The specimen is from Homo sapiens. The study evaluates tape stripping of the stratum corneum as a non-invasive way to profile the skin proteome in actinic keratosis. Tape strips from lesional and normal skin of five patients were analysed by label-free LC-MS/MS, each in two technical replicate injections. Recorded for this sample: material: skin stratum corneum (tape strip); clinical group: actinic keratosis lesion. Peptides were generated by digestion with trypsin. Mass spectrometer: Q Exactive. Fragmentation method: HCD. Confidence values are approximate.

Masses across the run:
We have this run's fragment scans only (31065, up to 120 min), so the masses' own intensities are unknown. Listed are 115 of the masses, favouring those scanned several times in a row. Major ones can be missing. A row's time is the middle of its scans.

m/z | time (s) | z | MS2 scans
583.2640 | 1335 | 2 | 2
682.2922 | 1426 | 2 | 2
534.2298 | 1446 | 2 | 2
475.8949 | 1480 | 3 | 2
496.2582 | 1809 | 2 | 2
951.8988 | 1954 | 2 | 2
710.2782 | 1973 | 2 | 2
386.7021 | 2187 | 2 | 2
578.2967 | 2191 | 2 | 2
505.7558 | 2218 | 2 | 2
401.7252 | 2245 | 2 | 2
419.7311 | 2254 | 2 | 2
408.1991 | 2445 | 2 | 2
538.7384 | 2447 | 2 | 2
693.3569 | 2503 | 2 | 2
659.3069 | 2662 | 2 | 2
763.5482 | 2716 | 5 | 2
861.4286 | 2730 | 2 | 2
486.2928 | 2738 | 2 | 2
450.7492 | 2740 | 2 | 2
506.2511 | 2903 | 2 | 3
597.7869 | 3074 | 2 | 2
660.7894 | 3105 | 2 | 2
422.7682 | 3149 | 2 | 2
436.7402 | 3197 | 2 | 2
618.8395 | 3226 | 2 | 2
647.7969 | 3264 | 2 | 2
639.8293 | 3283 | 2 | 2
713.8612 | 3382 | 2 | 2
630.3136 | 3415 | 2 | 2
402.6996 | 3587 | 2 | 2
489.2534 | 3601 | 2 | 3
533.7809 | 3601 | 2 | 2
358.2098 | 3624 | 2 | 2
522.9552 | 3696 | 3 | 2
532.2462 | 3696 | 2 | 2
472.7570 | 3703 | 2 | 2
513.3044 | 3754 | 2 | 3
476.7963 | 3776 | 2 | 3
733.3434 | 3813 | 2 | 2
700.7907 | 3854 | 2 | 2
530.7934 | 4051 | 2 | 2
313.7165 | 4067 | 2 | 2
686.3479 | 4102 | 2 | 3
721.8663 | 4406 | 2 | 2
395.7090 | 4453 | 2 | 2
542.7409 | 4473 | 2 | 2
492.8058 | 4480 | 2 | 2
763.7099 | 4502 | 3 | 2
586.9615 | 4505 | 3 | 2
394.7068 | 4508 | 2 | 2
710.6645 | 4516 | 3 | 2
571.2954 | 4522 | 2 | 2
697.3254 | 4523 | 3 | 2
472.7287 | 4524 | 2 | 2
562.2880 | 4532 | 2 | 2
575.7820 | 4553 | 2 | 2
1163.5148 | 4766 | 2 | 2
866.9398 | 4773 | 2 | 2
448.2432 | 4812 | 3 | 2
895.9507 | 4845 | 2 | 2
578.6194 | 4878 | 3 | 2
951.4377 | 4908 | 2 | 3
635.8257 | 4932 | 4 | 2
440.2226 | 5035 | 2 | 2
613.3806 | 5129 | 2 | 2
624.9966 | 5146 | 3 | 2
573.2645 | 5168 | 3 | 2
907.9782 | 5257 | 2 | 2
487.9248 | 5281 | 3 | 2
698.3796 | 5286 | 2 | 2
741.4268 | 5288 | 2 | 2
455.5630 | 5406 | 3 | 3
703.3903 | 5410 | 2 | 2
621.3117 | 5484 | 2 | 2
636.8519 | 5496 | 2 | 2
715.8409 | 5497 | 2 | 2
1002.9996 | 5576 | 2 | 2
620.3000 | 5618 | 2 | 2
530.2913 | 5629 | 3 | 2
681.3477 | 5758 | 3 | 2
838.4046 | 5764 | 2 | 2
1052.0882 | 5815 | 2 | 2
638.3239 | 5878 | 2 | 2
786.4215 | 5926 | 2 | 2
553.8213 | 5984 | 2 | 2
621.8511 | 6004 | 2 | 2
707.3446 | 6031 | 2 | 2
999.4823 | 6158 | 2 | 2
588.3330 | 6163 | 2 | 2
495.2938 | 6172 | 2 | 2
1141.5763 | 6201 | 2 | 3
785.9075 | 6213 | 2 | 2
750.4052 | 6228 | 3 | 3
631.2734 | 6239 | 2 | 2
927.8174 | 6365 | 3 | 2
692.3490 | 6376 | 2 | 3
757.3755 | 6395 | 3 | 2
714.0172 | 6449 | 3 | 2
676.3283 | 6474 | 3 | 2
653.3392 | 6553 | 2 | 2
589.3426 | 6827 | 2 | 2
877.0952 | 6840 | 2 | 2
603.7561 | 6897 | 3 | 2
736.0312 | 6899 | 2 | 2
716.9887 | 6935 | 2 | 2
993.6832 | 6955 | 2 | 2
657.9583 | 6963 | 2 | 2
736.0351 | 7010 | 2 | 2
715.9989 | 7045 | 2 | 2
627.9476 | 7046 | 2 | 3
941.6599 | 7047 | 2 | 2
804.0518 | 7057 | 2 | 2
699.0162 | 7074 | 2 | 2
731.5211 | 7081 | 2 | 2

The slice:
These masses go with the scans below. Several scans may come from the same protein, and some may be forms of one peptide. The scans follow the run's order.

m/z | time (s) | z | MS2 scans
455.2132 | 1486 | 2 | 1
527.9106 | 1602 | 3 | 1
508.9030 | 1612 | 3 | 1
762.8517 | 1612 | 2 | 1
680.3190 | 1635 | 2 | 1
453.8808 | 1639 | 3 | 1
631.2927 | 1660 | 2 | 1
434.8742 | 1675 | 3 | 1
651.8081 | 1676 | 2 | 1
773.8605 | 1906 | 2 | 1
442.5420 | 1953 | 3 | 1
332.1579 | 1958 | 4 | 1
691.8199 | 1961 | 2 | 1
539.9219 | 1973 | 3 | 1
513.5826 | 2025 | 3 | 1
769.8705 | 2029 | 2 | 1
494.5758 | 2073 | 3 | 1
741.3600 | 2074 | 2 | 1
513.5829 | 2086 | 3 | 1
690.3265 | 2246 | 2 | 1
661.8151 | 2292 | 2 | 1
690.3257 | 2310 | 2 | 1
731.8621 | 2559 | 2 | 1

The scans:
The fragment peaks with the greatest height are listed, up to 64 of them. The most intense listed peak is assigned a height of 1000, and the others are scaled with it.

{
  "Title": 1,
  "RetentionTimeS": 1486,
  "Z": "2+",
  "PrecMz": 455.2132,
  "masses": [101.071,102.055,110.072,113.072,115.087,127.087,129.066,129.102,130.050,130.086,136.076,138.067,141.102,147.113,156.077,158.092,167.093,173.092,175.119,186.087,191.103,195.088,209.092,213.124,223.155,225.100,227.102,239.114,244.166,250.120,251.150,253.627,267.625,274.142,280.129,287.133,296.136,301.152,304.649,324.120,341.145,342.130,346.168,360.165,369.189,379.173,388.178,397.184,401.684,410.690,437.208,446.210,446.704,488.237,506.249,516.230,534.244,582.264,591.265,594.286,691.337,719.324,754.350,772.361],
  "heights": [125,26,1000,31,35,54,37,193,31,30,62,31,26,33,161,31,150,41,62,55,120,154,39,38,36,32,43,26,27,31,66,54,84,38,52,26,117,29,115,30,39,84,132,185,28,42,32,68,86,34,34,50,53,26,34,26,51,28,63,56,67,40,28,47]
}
Match: HGTTHGQTA
Probability correct: 99%
Protein: Filaggrin-2 (FLG2, Q5D862)
Fragment assignments:
191.103 y2
772.361 y8
195.088 b2
296.136 b3
397.184 b4
534.244 b5
267.625 b5++
591.265 b6
719.324 b7
360.165 b7++
410.690 b8++
173.092 y2-H2O
301.152 y3-H2O
754.350 y8-H2O
379.173 b4-H2O
516.230 b5-H2O
287.133 b6-H2O++
401.684 b8-H2O++
167.093 a2
369.189 a4
506.249 a5
446.210 precursor-H2O++
446.704 precursor-NH3++
158.092 int. GQ-CO
186.087 int. GQ
239.114 int. TH
101.071 Q immonium
110.072 H immonium

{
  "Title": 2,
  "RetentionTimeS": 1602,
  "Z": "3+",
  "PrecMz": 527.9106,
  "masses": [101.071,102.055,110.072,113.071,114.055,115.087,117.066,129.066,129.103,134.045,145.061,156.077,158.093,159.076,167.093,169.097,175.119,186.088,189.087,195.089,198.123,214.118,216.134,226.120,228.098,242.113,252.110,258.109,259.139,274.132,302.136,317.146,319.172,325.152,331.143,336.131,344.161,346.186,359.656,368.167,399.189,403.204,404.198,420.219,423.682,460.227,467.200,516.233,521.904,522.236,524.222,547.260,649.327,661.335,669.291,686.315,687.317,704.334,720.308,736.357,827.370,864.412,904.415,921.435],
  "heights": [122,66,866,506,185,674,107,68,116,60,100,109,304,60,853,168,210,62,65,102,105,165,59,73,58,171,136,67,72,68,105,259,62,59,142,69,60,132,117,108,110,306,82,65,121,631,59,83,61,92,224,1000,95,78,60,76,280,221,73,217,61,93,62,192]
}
Match: (+57.02)-HGQSGHGQSTQTGSR
Probability correct: 45%
Other candidates: H(+57.02)GQSGHGQSTQTGSR, 40%
Localization is not certain.
Protein: Filaggrin-2 (FLG2, Q5D862)
Fragment assignments under the best match:
175.119 y1
319.172 y3
420.219 y4
649.327 y6
736.357 y7
864.412 y8
921.435 y9
195.089 b1
252.110 b2
467.200 b4
524.222 b5
331.143 b6++
359.656 b7++
423.682 b8++
158.093 y1-NH3
904.415 y9-NH3
167.093 a1
521.904 precursor-H2O+++
522.236 precursor-NH3+++
317.146 int. QST
101.071 Q immonium
110.072 H immonium

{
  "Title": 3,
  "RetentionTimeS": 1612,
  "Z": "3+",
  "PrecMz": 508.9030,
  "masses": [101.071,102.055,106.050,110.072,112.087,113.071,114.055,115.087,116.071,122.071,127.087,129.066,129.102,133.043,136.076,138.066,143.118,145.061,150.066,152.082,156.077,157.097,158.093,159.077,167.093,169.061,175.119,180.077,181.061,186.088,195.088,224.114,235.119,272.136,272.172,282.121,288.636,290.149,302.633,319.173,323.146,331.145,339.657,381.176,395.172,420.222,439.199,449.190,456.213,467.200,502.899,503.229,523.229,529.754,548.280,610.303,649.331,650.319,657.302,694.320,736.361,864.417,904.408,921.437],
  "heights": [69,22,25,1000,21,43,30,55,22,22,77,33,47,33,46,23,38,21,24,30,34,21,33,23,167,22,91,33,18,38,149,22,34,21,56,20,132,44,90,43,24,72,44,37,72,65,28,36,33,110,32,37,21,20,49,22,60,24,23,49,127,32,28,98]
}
Match: HGQSGHGQSTQTGSR
Probability correct: 99%
Protein: Filaggrin-2 (FLG2, Q5D862)
Fragment assignments:
175.119 y1
319.173 y3
420.222 y4
548.280 y5
649.331 y6
736.361 y7
864.417 y8
921.437 y9
529.754 y10++
694.320 y14++
195.088 b2
323.146 b3
467.200 b5
302.633 b6++
331.145 b7++
395.172 b8++
158.093 y1-NH3
904.408 y9-NH3
657.302 y13-NH3++
449.190 b5-H2O
167.093 a2
502.899 precursor-H2O+++
503.229 precursor-NH3+++
145.061 int. SG
159.077 int. TG
186.088 int. GQ
282.121 int. SGH
101.071 Q immonium
110.072 H immonium
112.087 R-NH3 immonium

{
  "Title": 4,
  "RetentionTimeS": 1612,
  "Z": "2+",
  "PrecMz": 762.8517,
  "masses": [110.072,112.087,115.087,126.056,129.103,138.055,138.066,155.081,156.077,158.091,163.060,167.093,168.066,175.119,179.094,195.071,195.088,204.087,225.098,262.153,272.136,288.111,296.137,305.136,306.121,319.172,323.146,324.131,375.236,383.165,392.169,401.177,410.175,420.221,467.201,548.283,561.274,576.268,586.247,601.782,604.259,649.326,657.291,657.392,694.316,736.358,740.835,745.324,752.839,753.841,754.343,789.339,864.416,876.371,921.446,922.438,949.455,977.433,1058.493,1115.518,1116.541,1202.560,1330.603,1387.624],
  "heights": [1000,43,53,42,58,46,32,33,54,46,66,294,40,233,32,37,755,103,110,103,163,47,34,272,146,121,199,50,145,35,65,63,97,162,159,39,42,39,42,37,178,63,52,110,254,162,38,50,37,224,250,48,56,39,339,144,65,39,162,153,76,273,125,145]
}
Same neutral mass as scan 3, in a different charge state and at about the same time. Recurring here: scan 3's y3, y4, y5, y6, y7, y8, y9 and y14++.
Match: HGQSGHGQSTQTGSR
Probability correct: 99%
Protein: Filaggrin-2 (FLG2, Q5D862)
Fragment assignments:
175.119 y1
262.153 y2
319.172 y3
420.221 y4
548.283 y5
649.326 y6
736.358 y7
864.416 y8
921.446 y9
1058.493 y10
1115.518 y11
1202.560 y12
601.782 y12++
1330.603 y13
1387.624 y14
694.316 y14++
195.088 b2
323.146 b3
410.175 b4
467.201 b5
604.259 b6
789.339 b8
876.371 b9
158.091 y1-NH3
657.291 y13-NH3++
305.136 b3-H2O
306.121 b3-NH3
392.169 b4-H2O
586.247 b6-H2O
167.093 a2
576.268 a6
753.841 precursor-H2O++
754.343 precursor-NH3++
110.072 H immonium
112.087 R-NH3 immonium

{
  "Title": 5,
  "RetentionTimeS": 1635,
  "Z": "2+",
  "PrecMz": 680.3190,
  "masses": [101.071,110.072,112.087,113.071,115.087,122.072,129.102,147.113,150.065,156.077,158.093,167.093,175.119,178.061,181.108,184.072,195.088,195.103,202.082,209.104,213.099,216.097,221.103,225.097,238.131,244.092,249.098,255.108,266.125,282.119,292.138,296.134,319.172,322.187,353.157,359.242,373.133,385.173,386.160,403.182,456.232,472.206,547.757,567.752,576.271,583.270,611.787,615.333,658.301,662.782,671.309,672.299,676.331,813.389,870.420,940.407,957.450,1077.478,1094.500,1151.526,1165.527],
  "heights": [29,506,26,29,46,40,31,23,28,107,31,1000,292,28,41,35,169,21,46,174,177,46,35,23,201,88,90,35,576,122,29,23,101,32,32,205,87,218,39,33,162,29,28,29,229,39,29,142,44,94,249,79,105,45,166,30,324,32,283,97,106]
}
Match: H(+57.02)AHSGHGQSTQR
Probability correct: 55%
Other candidates: (+57.02)-HAHSGHGQSTQR, 35%
Localization is not certain.
Protein: Filaggrin-2 (FLG2, Q5D862)
Fragment assignments under the best match:
175.119 y1
676.331 y6
813.389 y7
870.420 y8
957.450 y9
1094.500 y10
547.757 y10++
1165.527 y11
583.270 y11++
266.125 b2
403.182 b3
158.093 y1-NH3
940.407 y9-NH3
1077.478 y10-NH3
385.173 b3-H2O
472.206 b4-H2O
167.093 a1
238.131 a2
671.309 precursor-H2O++
181.108 int. AH-CO
195.088 int. GH
209.104 int. AH
216.097 int. QS
225.097 int. HS
282.119 int. HSG
296.134 int. AHS
353.157 int. AHSG
101.071 Q immonium
110.072 H immonium
112.087 R-NH3 immonium

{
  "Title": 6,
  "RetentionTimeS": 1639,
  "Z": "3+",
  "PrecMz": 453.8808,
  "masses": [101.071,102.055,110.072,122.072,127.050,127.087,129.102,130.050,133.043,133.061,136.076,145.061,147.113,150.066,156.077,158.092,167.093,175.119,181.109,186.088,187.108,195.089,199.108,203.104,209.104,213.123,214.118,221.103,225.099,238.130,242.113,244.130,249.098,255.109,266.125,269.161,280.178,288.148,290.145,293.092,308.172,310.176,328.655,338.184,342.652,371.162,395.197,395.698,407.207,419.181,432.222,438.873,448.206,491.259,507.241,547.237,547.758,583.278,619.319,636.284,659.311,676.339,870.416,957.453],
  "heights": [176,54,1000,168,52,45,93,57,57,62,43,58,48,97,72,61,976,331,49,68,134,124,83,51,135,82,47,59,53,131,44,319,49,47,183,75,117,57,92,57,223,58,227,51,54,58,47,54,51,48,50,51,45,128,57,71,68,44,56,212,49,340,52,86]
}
Match: (+57.02)-HAHSGHGQSTQR
Probability correct: 60%
Other candidates: H(+57.02)AHSGHGQSTQR, 25%
Localization is not certain.
Protein: Filaggrin-2 (FLG2, Q5D862)
Fragment assignments under the best match:
175.119 y1
491.259 y4
619.319 y5
676.339 y6
407.207 y7++
870.416 y8
957.453 y9
547.758 y10++
583.278 y11++
195.089 b1
266.125 b2
547.237 b5
342.652 b6++
371.162 b7++
158.092 y1-NH3
659.311 y6-NH3
167.093 a1
238.130 a2
448.206 precursor-NH3+++
127.050 int. SG-H2O
145.061 int. SG
181.109 int. AH-CO
186.088 int. GQ
209.104 int. AH
225.099 int. HS
419.181 int. HSGH
101.071 Q immonium
110.072 H immonium

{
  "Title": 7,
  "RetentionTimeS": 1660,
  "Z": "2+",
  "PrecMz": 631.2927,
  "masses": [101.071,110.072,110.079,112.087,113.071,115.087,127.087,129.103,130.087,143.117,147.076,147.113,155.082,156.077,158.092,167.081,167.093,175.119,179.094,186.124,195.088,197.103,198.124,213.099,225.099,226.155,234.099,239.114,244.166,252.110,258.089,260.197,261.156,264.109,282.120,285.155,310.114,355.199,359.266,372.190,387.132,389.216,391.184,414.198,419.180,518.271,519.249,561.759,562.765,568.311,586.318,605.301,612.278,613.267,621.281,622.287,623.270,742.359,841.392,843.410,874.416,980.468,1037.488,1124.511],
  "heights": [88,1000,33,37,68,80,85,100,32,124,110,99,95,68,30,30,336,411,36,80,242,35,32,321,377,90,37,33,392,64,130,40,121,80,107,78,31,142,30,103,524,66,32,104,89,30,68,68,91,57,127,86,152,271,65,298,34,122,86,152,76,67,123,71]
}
Match: HSGHTHSQAGSR
Probability correct: 99%
Protein: Filaggrin-2 (FLG2, Q5D862)
Fragment assignments:
175.119 y1
518.271 y5
605.301 y6
742.359 y7
843.410 y8
980.468 y9
1037.488 y10
519.249 y10++
1124.511 y11
562.765 y11++
225.099 b2
282.120 b3
419.180 b4
158.092 y1-NH3
264.109 b3-H2O
197.103 a2
391.184 a4
622.287 precursor-H2O++
101.071 Q immonium
110.072 H immonium
112.087 R-NH3 immonium

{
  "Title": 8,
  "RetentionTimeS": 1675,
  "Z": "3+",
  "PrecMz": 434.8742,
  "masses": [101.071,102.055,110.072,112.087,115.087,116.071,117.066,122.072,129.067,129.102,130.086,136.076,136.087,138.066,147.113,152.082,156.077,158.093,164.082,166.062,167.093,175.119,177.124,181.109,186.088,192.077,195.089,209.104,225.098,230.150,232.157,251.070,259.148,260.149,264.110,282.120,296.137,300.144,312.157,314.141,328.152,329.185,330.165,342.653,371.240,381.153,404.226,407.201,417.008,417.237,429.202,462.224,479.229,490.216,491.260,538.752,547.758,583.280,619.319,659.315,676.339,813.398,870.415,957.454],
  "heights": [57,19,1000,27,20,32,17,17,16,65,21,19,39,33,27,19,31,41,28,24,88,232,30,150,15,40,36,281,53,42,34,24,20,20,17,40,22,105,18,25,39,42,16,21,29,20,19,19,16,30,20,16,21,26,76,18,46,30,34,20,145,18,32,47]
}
Match: HAHSGHGQSTQR
Probability correct: 99%
Protein: Filaggrin-2 (FLG2, Q5D862)
Fragment assignments:
175.119 y1
404.226 y3
491.260 y4
619.319 y5
676.339 y6
813.398 y7
407.201 y7++
870.415 y8
957.454 y9
479.229 y9++
547.758 y10++
583.280 y11++
209.104 b2
490.216 b5
314.141 b6++
342.653 b7++
158.093 y1-NH3
659.315 y6-NH3
538.752 y10-H2O++
328.152 b3-H2O
181.109 a2
462.224 a5
429.202 precursor-NH3+++
167.093 int. GH-CO
186.088 int. GQ
195.089 int. GH
225.098 int. HS
264.110 int. HSG-H2O
282.120 int. HSG
296.137 int. AHS
101.071 Q immonium
110.072 H immonium
112.087 R-NH3 immonium

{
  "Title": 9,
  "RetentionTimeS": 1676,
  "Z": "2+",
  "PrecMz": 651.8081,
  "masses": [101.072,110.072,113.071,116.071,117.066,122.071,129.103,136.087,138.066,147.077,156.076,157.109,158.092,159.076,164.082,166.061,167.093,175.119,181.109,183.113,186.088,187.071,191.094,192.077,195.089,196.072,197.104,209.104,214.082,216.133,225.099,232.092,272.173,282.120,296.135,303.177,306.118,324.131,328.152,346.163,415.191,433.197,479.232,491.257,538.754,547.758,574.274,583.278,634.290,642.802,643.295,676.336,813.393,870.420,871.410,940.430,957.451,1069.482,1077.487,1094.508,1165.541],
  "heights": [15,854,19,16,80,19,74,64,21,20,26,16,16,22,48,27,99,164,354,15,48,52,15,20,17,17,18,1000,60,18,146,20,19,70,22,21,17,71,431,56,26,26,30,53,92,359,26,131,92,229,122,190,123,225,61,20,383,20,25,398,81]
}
Same neutral mass as scan 8, at another charge and at about the same time. Shared peaks include scan 8's y4, y6, y7, y8, y9, y9++, y10++ and y11++.
Match: HAHSGHGQSTQR
Probability correct: 99%
Protein: Filaggrin-2 (FLG2, Q5D862)
Fragment assignments:
175.119 y1
303.177 y2
491.257 y4
676.336 y6
813.393 y7
870.420 y8
957.451 y9
479.232 y9++
1094.508 y10
547.758 y10++
1165.541 y11
583.278 y11++
209.104 b2
346.163 b3
433.197 b4
157.109 y1-H2O
158.092 y1-NH3
940.430 y9-NH3
1077.487 y10-NH3
538.754 y10-H2O++
574.274 y11-H2O++
191.094 b2-H2O
328.152 b3-H2O
181.109 a2
642.802 precursor-H2O++
643.295 precursor-NH3++
167.093 int. GH-CO
186.088 int. GQ
195.089 int. GH
197.104 int. HS-CO
225.099 int. HS
282.120 int. HSG
296.135 int. AHS
101.072 Q immonium
110.072 H immonium

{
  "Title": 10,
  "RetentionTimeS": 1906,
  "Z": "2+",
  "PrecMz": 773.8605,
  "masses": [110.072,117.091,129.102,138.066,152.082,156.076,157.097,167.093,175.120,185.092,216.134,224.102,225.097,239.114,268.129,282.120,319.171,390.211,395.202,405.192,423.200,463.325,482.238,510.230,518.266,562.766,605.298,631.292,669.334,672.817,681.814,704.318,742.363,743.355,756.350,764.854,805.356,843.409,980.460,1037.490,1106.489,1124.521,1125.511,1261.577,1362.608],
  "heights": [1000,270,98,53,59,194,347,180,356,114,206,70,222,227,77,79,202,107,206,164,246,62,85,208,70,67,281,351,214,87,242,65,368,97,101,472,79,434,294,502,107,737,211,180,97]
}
Compared with scan 7, the neutral mass is about 285.14 Da heavier. Shared peaks include scan 7's y5, y6, y7, y8, y9, y10, y11 and y11++. Shifted by that mass: scan 7's b2 to 510.230 (b5 here), b4 to 704.318 (b7 here).
Match: SPTHSGHTHSQAGSR
Probability correct: 99%
Protein: Filaggrin-2 (FLG2, Q5D862)
Fragment assignments:
175.120 y1
319.171 y3
390.211 y4
518.266 y5
605.298 y6
742.363 y7
843.409 y8
980.460 y9
1037.490 y10
1124.521 y11
562.766 y11++
1261.577 y12
631.292 y12++
1362.608 y13
681.814 y13++
185.092 b2
423.200 b4
510.230 b5
704.318 b7
805.356 b8
1106.489 y11-H2O
672.817 y13-H2O++
268.129 b3-H2O
405.192 b4-H2O
157.097 a2
395.202 a4
482.238 a5
764.854 precursor-H2O++
225.097 int. HS
239.114 int. TH
282.120 int. HSG
110.072 H immonium

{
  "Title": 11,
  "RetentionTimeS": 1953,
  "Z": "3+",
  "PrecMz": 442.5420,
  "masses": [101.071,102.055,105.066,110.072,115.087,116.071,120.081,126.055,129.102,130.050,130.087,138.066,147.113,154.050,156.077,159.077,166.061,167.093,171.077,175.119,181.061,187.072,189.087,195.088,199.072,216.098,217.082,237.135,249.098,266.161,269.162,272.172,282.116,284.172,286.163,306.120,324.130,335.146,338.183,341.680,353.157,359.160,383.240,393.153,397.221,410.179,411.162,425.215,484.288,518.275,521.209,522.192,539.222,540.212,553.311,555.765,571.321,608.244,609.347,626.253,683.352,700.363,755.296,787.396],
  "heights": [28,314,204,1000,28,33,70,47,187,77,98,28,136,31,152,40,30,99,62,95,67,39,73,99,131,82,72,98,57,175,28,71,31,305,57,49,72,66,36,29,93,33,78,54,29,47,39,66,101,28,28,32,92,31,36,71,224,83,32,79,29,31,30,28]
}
Match: SQHGESESTVHK
Probability correct: 99%
Protein: Filaggrin-2 (FLG2, Q5D862)
Fragment assignments:
147.113 y1
284.172 y2
383.240 y3
484.288 y4
571.321 y5
286.163 y5++
700.363 y6
787.396 y7
555.765 y10++
216.098 b2
353.157 b3
410.179 b4
539.222 b5
626.253 b6
755.296 b7
129.102 y1-H2O
130.087 y1-NH3
266.161 y2-H2O
553.311 y5-H2O
341.680 y6-H2O++
199.072 b2-NH3
335.146 b3-H2O
393.153 b4-NH3
521.209 b5-H2O
522.192 b5-NH3
608.244 b6-H2O
159.077 int. GE-CO
167.093 int. HG-CO
171.077 int. ST-H2O
187.072 int. GE
189.087 int. ST
195.088 int. HG
217.082 int. ES
237.135 int. VH
306.120 int. HGE-H2O
324.130 int. HGE
338.183 int. TVH
411.162 int. HGES
425.215 int. STVH
101.071 Q immonium
102.055 E immonium
110.072 H immonium

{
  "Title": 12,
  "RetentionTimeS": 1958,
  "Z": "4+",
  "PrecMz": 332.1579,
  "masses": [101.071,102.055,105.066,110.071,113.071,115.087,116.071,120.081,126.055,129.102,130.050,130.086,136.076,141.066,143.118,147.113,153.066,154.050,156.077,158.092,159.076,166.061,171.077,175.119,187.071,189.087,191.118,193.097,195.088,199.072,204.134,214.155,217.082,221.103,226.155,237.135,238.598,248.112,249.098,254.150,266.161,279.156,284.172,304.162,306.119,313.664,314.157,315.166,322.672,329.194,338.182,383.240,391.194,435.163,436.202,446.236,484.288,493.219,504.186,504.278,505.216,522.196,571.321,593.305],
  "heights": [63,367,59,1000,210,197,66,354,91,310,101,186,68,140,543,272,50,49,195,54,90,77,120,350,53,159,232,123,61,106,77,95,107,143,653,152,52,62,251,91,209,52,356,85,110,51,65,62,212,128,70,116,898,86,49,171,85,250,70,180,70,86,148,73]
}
The same neutral mass as scan 11, in a different charge state and at about the same time. Shared peaks include scan 11's y1, y2, y3, y4 and y5.
Match: SQHGESESTVHK
Probability correct: 90%
Protein: Filaggrin-2 (FLG2, Q5D862)
Fragment assignments:
147.113 y1
284.172 y2
383.240 y3
484.288 y4
571.321 y5
129.102 y1-H2O
130.086 y1-NH3
266.161 y2-H2O
199.072 b2-NH3
522.196 b5-NH3
338.182 int. TVH
101.071 Q immonium
102.055 E immonium
110.071 H immonium

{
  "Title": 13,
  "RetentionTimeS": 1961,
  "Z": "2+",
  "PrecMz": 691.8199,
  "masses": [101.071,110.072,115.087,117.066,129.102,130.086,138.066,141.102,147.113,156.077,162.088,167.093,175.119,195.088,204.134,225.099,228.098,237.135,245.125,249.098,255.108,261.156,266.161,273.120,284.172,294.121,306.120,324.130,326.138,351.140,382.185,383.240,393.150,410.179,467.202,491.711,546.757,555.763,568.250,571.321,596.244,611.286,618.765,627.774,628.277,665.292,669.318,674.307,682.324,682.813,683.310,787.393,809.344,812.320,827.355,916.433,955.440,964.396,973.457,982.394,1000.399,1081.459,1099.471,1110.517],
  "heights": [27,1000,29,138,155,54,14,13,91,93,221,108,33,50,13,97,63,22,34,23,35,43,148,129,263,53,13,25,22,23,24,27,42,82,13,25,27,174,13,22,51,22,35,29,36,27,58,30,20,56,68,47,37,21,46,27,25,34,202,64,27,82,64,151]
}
Relative to scan 11, the neutral mass is about 57.02 Da heavier. The peaks in common include scan 11's y1, y2, y3, y5, y7 and y10++. Moved by the same mass: that scan's b2 to 273.120, b3 to 410.179, b4 to 467.202, b5 to 596.244, b7 to 812.320.
Match: (+57.02)-SQHGESESTVHK
Probability correct: 60%
Protein: Filaggrin-2 (FLG2, Q5D862), if the peptide is right
Fragment assignments:
147.113 y1
284.172 y2
383.240 y3
571.321 y5
787.393 y7
916.433 y8
973.457 y9
1110.517 y10
555.763 y10++
273.120 b2
410.179 b3
467.202 b4
596.244 b5
812.320 b7
1000.399 b9
1099.471 b10
618.765 b11++
129.102 y1-H2O
130.086 y1-NH3
266.161 y2-H2O
955.440 y9-H2O
546.757 y10-H2O++
611.286 y11-NH3++
255.108 b2-H2O
393.150 b3-NH3
982.394 b9-H2O
1081.459 b10-H2O
117.066 a1
245.125 a2
382.185 a3
568.250 a5
682.813 precursor-H2O++
683.310 precursor-NH3++
167.093 int. HG-CO
195.088 int. HG
237.135 int. VH
306.120 int. HGE-H2O
324.130 int. HGE
101.071 Q immonium
110.072 H immonium

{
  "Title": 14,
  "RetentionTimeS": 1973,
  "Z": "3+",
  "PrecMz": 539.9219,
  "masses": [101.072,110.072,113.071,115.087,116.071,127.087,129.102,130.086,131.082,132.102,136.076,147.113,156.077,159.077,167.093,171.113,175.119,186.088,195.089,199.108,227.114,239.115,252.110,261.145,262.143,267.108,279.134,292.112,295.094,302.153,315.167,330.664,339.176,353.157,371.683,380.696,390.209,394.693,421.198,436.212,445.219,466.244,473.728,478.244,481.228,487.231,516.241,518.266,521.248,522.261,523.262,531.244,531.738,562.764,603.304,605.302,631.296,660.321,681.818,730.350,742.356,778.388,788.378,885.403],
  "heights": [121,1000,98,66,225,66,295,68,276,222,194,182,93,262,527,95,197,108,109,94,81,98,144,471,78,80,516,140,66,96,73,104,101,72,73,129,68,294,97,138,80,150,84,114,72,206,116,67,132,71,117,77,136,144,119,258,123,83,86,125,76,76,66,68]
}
Against scan 10, the neutral mass is about 71.04 Da heavier. The peaks in common include scan 10's y1, y4, y5, y6, y7, y11++, y12++ and y13++.
Match: ASPTHSGHTHSQAGSR
Probability correct: 99%
Protein: Filaggrin-2 (FLG2, Q5D862)
Fragment assignments:
175.119 y1
390.209 y4
518.266 y5
605.302 y6
742.356 y7
371.683 y7++
562.764 y11++
631.296 y12++
681.818 y13++
730.350 y14++
487.231 y14+++
516.241 y15+++
159.077 b2
131.082 a2
353.157 int. HSQ
101.072 Q immonium
110.072 H immonium

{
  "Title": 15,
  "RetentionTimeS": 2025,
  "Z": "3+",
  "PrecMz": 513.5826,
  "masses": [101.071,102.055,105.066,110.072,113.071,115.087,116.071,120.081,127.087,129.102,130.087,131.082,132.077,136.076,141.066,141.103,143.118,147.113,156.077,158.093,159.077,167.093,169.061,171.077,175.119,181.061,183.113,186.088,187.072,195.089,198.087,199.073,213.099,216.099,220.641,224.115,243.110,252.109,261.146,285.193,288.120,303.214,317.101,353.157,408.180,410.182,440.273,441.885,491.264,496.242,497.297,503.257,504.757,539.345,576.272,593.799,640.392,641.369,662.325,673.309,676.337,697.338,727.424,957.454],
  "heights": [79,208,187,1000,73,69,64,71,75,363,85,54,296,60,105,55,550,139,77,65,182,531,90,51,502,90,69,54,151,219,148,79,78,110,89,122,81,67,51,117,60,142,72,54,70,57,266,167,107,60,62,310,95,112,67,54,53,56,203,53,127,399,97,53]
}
Match: SQHGE(+57.02)SESTVHKR
Probability correct: 35%
Other candidates: SQHGESE(+57.02)STVHKR, 35%
Localization is not certain.
Protein: Filaggrin-2 (FLG2, Q5D862), if the peptide is right
Fragment assignments under the best match:
175.119 y1
303.214 y2
440.273 y3
220.641 y3++
539.345 y4
640.392 y5
727.424 y6
593.799 y10++
662.325 y11++
441.885 y11+++
216.099 b2
353.157 b3
410.182 b4
158.093 y1-NH3
198.087 b2-H2O
199.073 b2-NH3
101.071 Q immonium
102.055 E immonium
110.072 H immonium

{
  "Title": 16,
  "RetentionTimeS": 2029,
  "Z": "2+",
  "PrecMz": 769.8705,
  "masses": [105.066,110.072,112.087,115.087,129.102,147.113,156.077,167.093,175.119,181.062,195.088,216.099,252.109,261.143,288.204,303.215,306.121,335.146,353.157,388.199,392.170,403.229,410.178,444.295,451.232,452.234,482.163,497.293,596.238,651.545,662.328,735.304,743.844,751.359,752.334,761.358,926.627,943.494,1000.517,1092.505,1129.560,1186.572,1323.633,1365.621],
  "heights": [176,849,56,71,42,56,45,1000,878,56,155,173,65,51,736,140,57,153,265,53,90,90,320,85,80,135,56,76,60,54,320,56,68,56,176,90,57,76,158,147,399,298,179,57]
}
Relative to scan 11, this peptide measures about 213.12 Da heavier. The peaks in common include that scan's b2, b3 and b4. Moved by the same mass, divided by the ion's charge: that scan's y2 to 497.293 (y3 here), y7 to 1000.517 (y8 here), y10++ to 662.328 (y11++ here).
Match: SQHGESESTVH(+57.02)KR
Probability correct: 70%
Protein: Filaggrin-2 (FLG2, Q5D862), if the peptide is right
Fragment assignments:
175.119 y1
303.215 y2
497.293 y3
1000.517 y8
1129.560 y9
1186.572 y10
1323.633 y11
662.328 y11++
216.099 b2
353.157 b3
410.178 b4
335.146 b3-H2O
392.170 b4-H2O
761.358 precursor-NH3++
167.093 int. HG-CO
195.088 int. HG
110.072 H immonium
112.087 R-NH3 immonium

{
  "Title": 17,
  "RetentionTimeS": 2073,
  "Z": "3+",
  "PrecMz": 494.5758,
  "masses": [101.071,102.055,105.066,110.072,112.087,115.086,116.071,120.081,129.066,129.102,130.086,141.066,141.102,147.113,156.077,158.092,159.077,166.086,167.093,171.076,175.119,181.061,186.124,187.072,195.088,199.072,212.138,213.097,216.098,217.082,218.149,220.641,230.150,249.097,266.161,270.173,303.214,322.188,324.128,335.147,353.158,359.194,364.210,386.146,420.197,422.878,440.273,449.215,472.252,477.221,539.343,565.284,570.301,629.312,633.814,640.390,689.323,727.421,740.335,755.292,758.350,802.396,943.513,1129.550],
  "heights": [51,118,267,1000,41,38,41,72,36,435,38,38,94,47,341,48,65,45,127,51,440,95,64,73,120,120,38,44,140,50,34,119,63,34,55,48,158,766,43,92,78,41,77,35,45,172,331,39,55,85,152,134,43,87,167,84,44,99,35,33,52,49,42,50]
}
Relative to scan 11, the neutral mass is about 156.10 Da heavier. Shared peaks include scan 11's b2, b3 and b7. Shifted by that mass: that scan's y1 to 303.214 (y2 here), y2 to 440.273 (y3 here), y3 to 539.343 (y4 here), y4 to 640.390 (y5 here), y5 to 727.421 (y6 here).
Match: SQHGESESTVHKR
Probability correct: 99%
Protein: Filaggrin-2 (FLG2, Q5D862)
Fragment assignments:
175.119 y1
303.214 y2
440.273 y3
220.641 y3++
539.343 y4
270.173 y4++
640.390 y5
727.421 y6
472.252 y8++
565.284 y10++
633.814 y11++
422.878 y11+++
216.098 b2
353.158 b3
755.292 b7
158.092 y1-NH3
689.323 y12-NH3++
199.072 b2-NH3
335.147 b3-H2O
159.077 int. GE-CO
167.093 int. HG-CO
187.072 int. GE
195.088 int. HG
217.082 int. ES
266.161 int. HK
324.128 int. HGE
101.071 Q immonium
102.055 E immonium
110.072 H immonium
112.087 R-NH3 immonium

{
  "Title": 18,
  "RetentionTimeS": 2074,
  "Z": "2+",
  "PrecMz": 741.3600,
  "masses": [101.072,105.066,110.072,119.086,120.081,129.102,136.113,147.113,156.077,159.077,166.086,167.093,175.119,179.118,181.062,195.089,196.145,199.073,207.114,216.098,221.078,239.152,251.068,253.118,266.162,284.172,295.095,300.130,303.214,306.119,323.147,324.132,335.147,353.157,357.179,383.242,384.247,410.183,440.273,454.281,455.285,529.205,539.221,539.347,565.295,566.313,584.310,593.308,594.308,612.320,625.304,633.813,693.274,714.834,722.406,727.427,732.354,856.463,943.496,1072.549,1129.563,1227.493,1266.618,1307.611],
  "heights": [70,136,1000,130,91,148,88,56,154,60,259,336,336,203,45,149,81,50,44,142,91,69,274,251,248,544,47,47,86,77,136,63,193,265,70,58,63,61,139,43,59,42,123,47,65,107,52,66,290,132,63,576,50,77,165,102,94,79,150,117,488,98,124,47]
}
The same neutral mass as scan 17, at another charge and at about the same time. The peaks in common include that scan's b2, b3, y1, y2, y3, y4, y6 and y11++.
Match: SQHGESESTVHKR
Probability correct: 99%
Protein: Filaggrin-2 (FLG2, Q5D862)
Fragment assignments:
175.119 y1
303.214 y2
440.273 y3
539.347 y4
727.427 y6
856.463 y7
943.496 y8
1072.549 y9
1129.563 y10
1266.618 y11
633.813 y11++
216.098 b2
353.157 b3
410.183 b4
539.221 b5
1307.611 b12
625.304 y11-NH3++
199.073 b2-NH3
335.147 b3-H2O
732.354 precursor-H2O++
167.093 int. HG-CO
195.089 int. HG
266.162 int. HK
306.119 int. HGE-H2O
323.147 int. QHG
324.132 int. HGE
101.072 Q immonium
110.072 H immonium

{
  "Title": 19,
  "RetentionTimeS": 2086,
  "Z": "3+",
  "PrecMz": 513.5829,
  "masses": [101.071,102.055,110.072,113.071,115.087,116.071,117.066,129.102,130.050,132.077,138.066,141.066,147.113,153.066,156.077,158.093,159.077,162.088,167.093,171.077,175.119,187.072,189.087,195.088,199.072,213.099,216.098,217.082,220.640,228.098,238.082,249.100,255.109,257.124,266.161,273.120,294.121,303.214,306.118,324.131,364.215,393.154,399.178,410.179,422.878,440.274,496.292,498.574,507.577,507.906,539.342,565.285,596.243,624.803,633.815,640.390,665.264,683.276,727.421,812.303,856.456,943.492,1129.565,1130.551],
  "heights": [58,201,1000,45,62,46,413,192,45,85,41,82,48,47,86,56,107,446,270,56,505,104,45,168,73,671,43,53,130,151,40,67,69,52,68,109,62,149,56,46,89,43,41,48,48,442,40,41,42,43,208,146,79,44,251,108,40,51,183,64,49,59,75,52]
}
Against scan 17, this peptide measures about 57.02 Da heavier. Shared peaks include that scan's y3, y3++, y4, y5, y6, y10++, y11++ and y11+++. Moved by the same mass: scan 17's b2 to 273.120, b3 to 410.179.
Match: (+57.02)-SQHGESESTVHKR
Probability correct: 70%
Protein: Filaggrin-2 (FLG2, Q5D862), if the peptide is right
Fragment assignments:
175.119 y1
303.214 y2
440.274 y3
220.640 y3++
539.342 y4
640.390 y5
727.421 y6
364.215 y6++
943.492 y8
1129.565 y10
565.285 y10++
633.815 y11++
422.878 y11+++
273.120 b2
410.179 b3
596.243 b5
683.276 b6
158.093 y1-NH3
624.803 y11-H2O++
255.109 b2-H2O
393.154 b3-NH3
665.264 b6-H2O
117.066 a1
507.577 precursor-H2O+++
507.906 precursor-NH3+++
159.077 int. GE-CO
167.093 int. HG-CO
171.077 int. ST-H2O
187.072 int. GE
189.087 int. ST
195.088 int. HG
199.072 int. ES-H2O
217.082 int. ES
266.161 int. HK
306.118 int. HGE-H2O
324.131 int. HGE
101.071 Q immonium
102.055 E immonium
110.072 H immonium

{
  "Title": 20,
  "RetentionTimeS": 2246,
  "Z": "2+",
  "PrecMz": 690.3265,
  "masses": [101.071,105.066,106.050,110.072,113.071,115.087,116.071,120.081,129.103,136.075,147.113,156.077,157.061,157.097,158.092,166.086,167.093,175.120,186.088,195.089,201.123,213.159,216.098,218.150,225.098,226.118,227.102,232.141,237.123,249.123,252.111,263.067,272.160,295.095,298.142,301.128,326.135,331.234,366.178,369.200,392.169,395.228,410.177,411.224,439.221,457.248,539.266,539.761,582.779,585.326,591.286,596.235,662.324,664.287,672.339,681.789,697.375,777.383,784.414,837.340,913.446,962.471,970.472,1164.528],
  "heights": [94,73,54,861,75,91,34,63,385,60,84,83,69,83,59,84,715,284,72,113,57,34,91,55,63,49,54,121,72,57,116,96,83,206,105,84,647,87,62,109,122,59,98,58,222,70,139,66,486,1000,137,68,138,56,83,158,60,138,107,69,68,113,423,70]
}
Match: SQH(+57.02)GESGSAIHGR
Probability correct: 90%
Protein: Filaggrin-2 (FLG2, Q5D862)
Fragment assignments:
175.120 y1
232.141 y2
369.200 y3
697.375 y7
784.414 y8
913.446 y9
970.472 y10
582.779 y11++
216.098 b2
410.177 b3
596.235 b5
158.092 y1-NH3
392.169 b3-H2O
272.160 int. SAI
101.071 Q immonium
110.072 H immonium

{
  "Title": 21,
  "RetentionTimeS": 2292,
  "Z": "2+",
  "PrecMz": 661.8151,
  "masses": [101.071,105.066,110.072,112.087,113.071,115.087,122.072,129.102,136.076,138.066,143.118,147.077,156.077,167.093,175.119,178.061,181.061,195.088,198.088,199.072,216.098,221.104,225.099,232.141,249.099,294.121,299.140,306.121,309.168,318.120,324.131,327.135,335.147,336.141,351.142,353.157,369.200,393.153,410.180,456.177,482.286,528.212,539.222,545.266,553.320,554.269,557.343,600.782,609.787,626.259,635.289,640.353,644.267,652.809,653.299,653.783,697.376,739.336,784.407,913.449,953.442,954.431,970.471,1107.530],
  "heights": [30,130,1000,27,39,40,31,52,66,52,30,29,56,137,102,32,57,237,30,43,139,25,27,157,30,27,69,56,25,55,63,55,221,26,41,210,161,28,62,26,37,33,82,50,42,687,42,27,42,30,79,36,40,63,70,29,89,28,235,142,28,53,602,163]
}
Against scan 20, the neutral mass is about 57.02 Da lighter. Recurring here: scan 20's b2, y1, y2, y3, y7, y8, y9 and y10. Shifted by that mass, divided by the ion's charge: scan 20's b3 to 353.157, b5 to 539.222, y11++ to 554.269.
Match: SQHGESGSAIHGR
Probability correct: 99%
Protein: Filaggrin-2 (FLG2, Q5D862)
Fragment assignments:
175.119 y1
232.141 y2
369.200 y3
482.286 y4
553.320 y5
640.353 y6
697.376 y7
784.407 y8
913.449 y9
970.471 y10
1107.530 y11
554.269 y11++
216.098 b2
353.157 b3
410.180 b4
539.222 b5
626.259 b6
954.431 b10
953.442 y10-NH3
545.266 y11-H2O++
609.787 y12-NH3++
198.088 b2-H2O
199.072 b2-NH3
335.147 b3-H2O
393.153 b4-NH3
652.809 precursor-H2O++
653.299 precursor-NH3++
167.093 int. HG-CO
195.088 int. HG
306.121 int. HGE-H2O
324.131 int. HGE
101.071 Q immonium
110.072 H immonium
112.087 R-NH3 immonium

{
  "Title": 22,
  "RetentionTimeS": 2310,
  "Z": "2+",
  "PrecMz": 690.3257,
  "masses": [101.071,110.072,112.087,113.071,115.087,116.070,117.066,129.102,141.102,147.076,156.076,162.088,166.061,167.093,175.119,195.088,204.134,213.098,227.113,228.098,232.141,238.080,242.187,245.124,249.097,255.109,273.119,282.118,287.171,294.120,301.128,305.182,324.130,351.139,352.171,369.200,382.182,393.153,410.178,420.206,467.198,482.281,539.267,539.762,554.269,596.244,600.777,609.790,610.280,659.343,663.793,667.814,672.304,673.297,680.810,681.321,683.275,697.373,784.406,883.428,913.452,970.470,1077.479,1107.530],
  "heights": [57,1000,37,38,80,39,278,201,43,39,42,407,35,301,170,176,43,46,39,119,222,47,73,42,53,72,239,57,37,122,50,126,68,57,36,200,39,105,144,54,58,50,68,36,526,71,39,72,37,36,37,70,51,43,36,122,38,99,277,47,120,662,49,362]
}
Same precursor as scan 20. A modification may sit on another residue here, which would move the fragments between the two sites. The peaks in common include scan 20's b5, y1, y2, y3, y7, y8, y9 and y10.
Match: (+57.02)-SQHGESGSAIHGR
Probability correct: 65%
Protein: Filaggrin-2 (FLG2, Q5D862), if the peptide is right
Fragment assignments:
175.119 y1
232.141 y2
369.200 y3
482.281 y4
697.373 y7
784.406 y8
913.452 y9
970.470 y10
1107.530 y11
554.269 y11++
273.119 b2
410.178 b3
467.198 b4
596.244 b5
683.275 b6
352.171 y3-NH3
609.790 y12-NH3++
255.109 b2-H2O
393.153 b3-NH3
117.066 a1
245.124 a2
382.182 a3
681.321 precursor-H2O++
167.093 int. HG-CO
195.088 int. HG
324.130 int. HGE
101.071 Q immonium
110.072 H immonium
112.087 R-NH3 immonium

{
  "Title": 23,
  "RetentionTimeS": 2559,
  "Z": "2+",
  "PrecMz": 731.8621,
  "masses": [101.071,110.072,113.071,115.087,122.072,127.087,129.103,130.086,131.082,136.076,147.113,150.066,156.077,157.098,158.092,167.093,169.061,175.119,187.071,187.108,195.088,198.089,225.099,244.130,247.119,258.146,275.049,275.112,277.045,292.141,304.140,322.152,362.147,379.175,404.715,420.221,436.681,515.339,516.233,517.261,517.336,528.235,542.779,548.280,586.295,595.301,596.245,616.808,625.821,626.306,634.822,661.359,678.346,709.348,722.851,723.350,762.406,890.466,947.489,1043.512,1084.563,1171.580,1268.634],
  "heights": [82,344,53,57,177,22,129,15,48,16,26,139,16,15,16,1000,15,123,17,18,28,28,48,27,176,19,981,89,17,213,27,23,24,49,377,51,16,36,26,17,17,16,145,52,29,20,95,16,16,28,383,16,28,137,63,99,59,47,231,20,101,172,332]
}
Match: GHPSHGQTIQTGSR
Probability correct: 99%
Protein: Filaggrin-2 (FLG2, Q5D862)
Fragment assignments:
175.119 y1
420.221 y4
548.280 y5
661.359 y6
762.406 y7
890.466 y8
947.489 y9
1084.563 y10
542.779 y10++
1171.580 y11
586.295 y11++
1268.634 y12
634.822 y12++
195.088 b2
292.141 b3
379.175 b4
516.233 b5
1043.512 b10
158.092 y1-NH3
625.821 y12-H2O++
626.306 y12-NH3++
167.093 a2
722.851 precursor-H2O++
723.350 precursor-NH3++
225.099 int. SH
304.140 int. HPS-H2O
322.152 int. HPS
101.071 Q immonium
110.072 H immonium

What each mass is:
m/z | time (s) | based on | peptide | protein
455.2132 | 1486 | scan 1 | HGTTHGQTA | FLG2
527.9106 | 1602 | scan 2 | (+57.02)-HGQSGHGQSTQTGSR (site uncertain) | FLG2
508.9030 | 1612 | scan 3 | HGQSGHGQSTQTGSR | FLG2
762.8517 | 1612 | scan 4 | HGQSGHGQSTQTGSR | FLG2
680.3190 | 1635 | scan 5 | H(+57.02)AHSGHGQSTQR (site uncertain) | FLG2
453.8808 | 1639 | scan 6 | (+57.02)-HAHSGHGQSTQR (site uncertain) | FLG2
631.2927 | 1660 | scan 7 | HSGHTHSQAGSR | FLG2
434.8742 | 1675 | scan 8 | HAHSGHGQSTQR | FLG2
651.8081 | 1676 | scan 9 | HAHSGHGQSTQR | FLG2
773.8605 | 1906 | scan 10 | SPTHSGHTHSQAGSR | FLG2
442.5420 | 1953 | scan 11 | SQHGESESTVHK | FLG2
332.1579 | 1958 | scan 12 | SQHGESESTVHK | FLG2
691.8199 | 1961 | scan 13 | (+57.02)-SQHGESESTVHK (uncertain) | FLG2, if the peptide is right
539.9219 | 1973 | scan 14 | ASPTHSGHTHSQAGSR | FLG2
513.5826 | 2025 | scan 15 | SQHGE(+57.02)SESTVHKR (only a guess) | FLG2, if the peptide is right
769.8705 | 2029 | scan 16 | SQHGESESTVH(+57.02)KR (uncertain) | FLG2, if the peptide is right
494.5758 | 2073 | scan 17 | SQHGESESTVHKR | FLG2
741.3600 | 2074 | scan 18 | SQHGESESTVHKR | FLG2
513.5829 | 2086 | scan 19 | (+57.02)-SQHGESESTVHKR (uncertain) | FLG2, if the peptide is right
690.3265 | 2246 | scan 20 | SQH(+57.02)GESGSAIHGR | FLG2
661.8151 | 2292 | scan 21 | SQHGESGSAIHGR | FLG2
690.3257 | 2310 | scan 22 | (+57.02)-SQHGESGSAIHGR (uncertain) | FLG2, if the peptide is right
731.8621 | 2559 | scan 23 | GHPSHGQTIQTGSR | FLG2

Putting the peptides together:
- Scans 1, 2, 3, 4, 5, 6, 7, 8, 9, 10, 11, 12, 14, 17, 18, 20, 21 and 23: 10 peptides of Filaggrin-2 (FLG2, Q5D862). These scans cover residues 1906-1918, 1933-1946, 1994-2002, 2082-2093, 2131-2143, 2157-2171 and 2192-2207 of its 2391 residues. Scans 13, 15, 16, 19 and 22 may belong here too.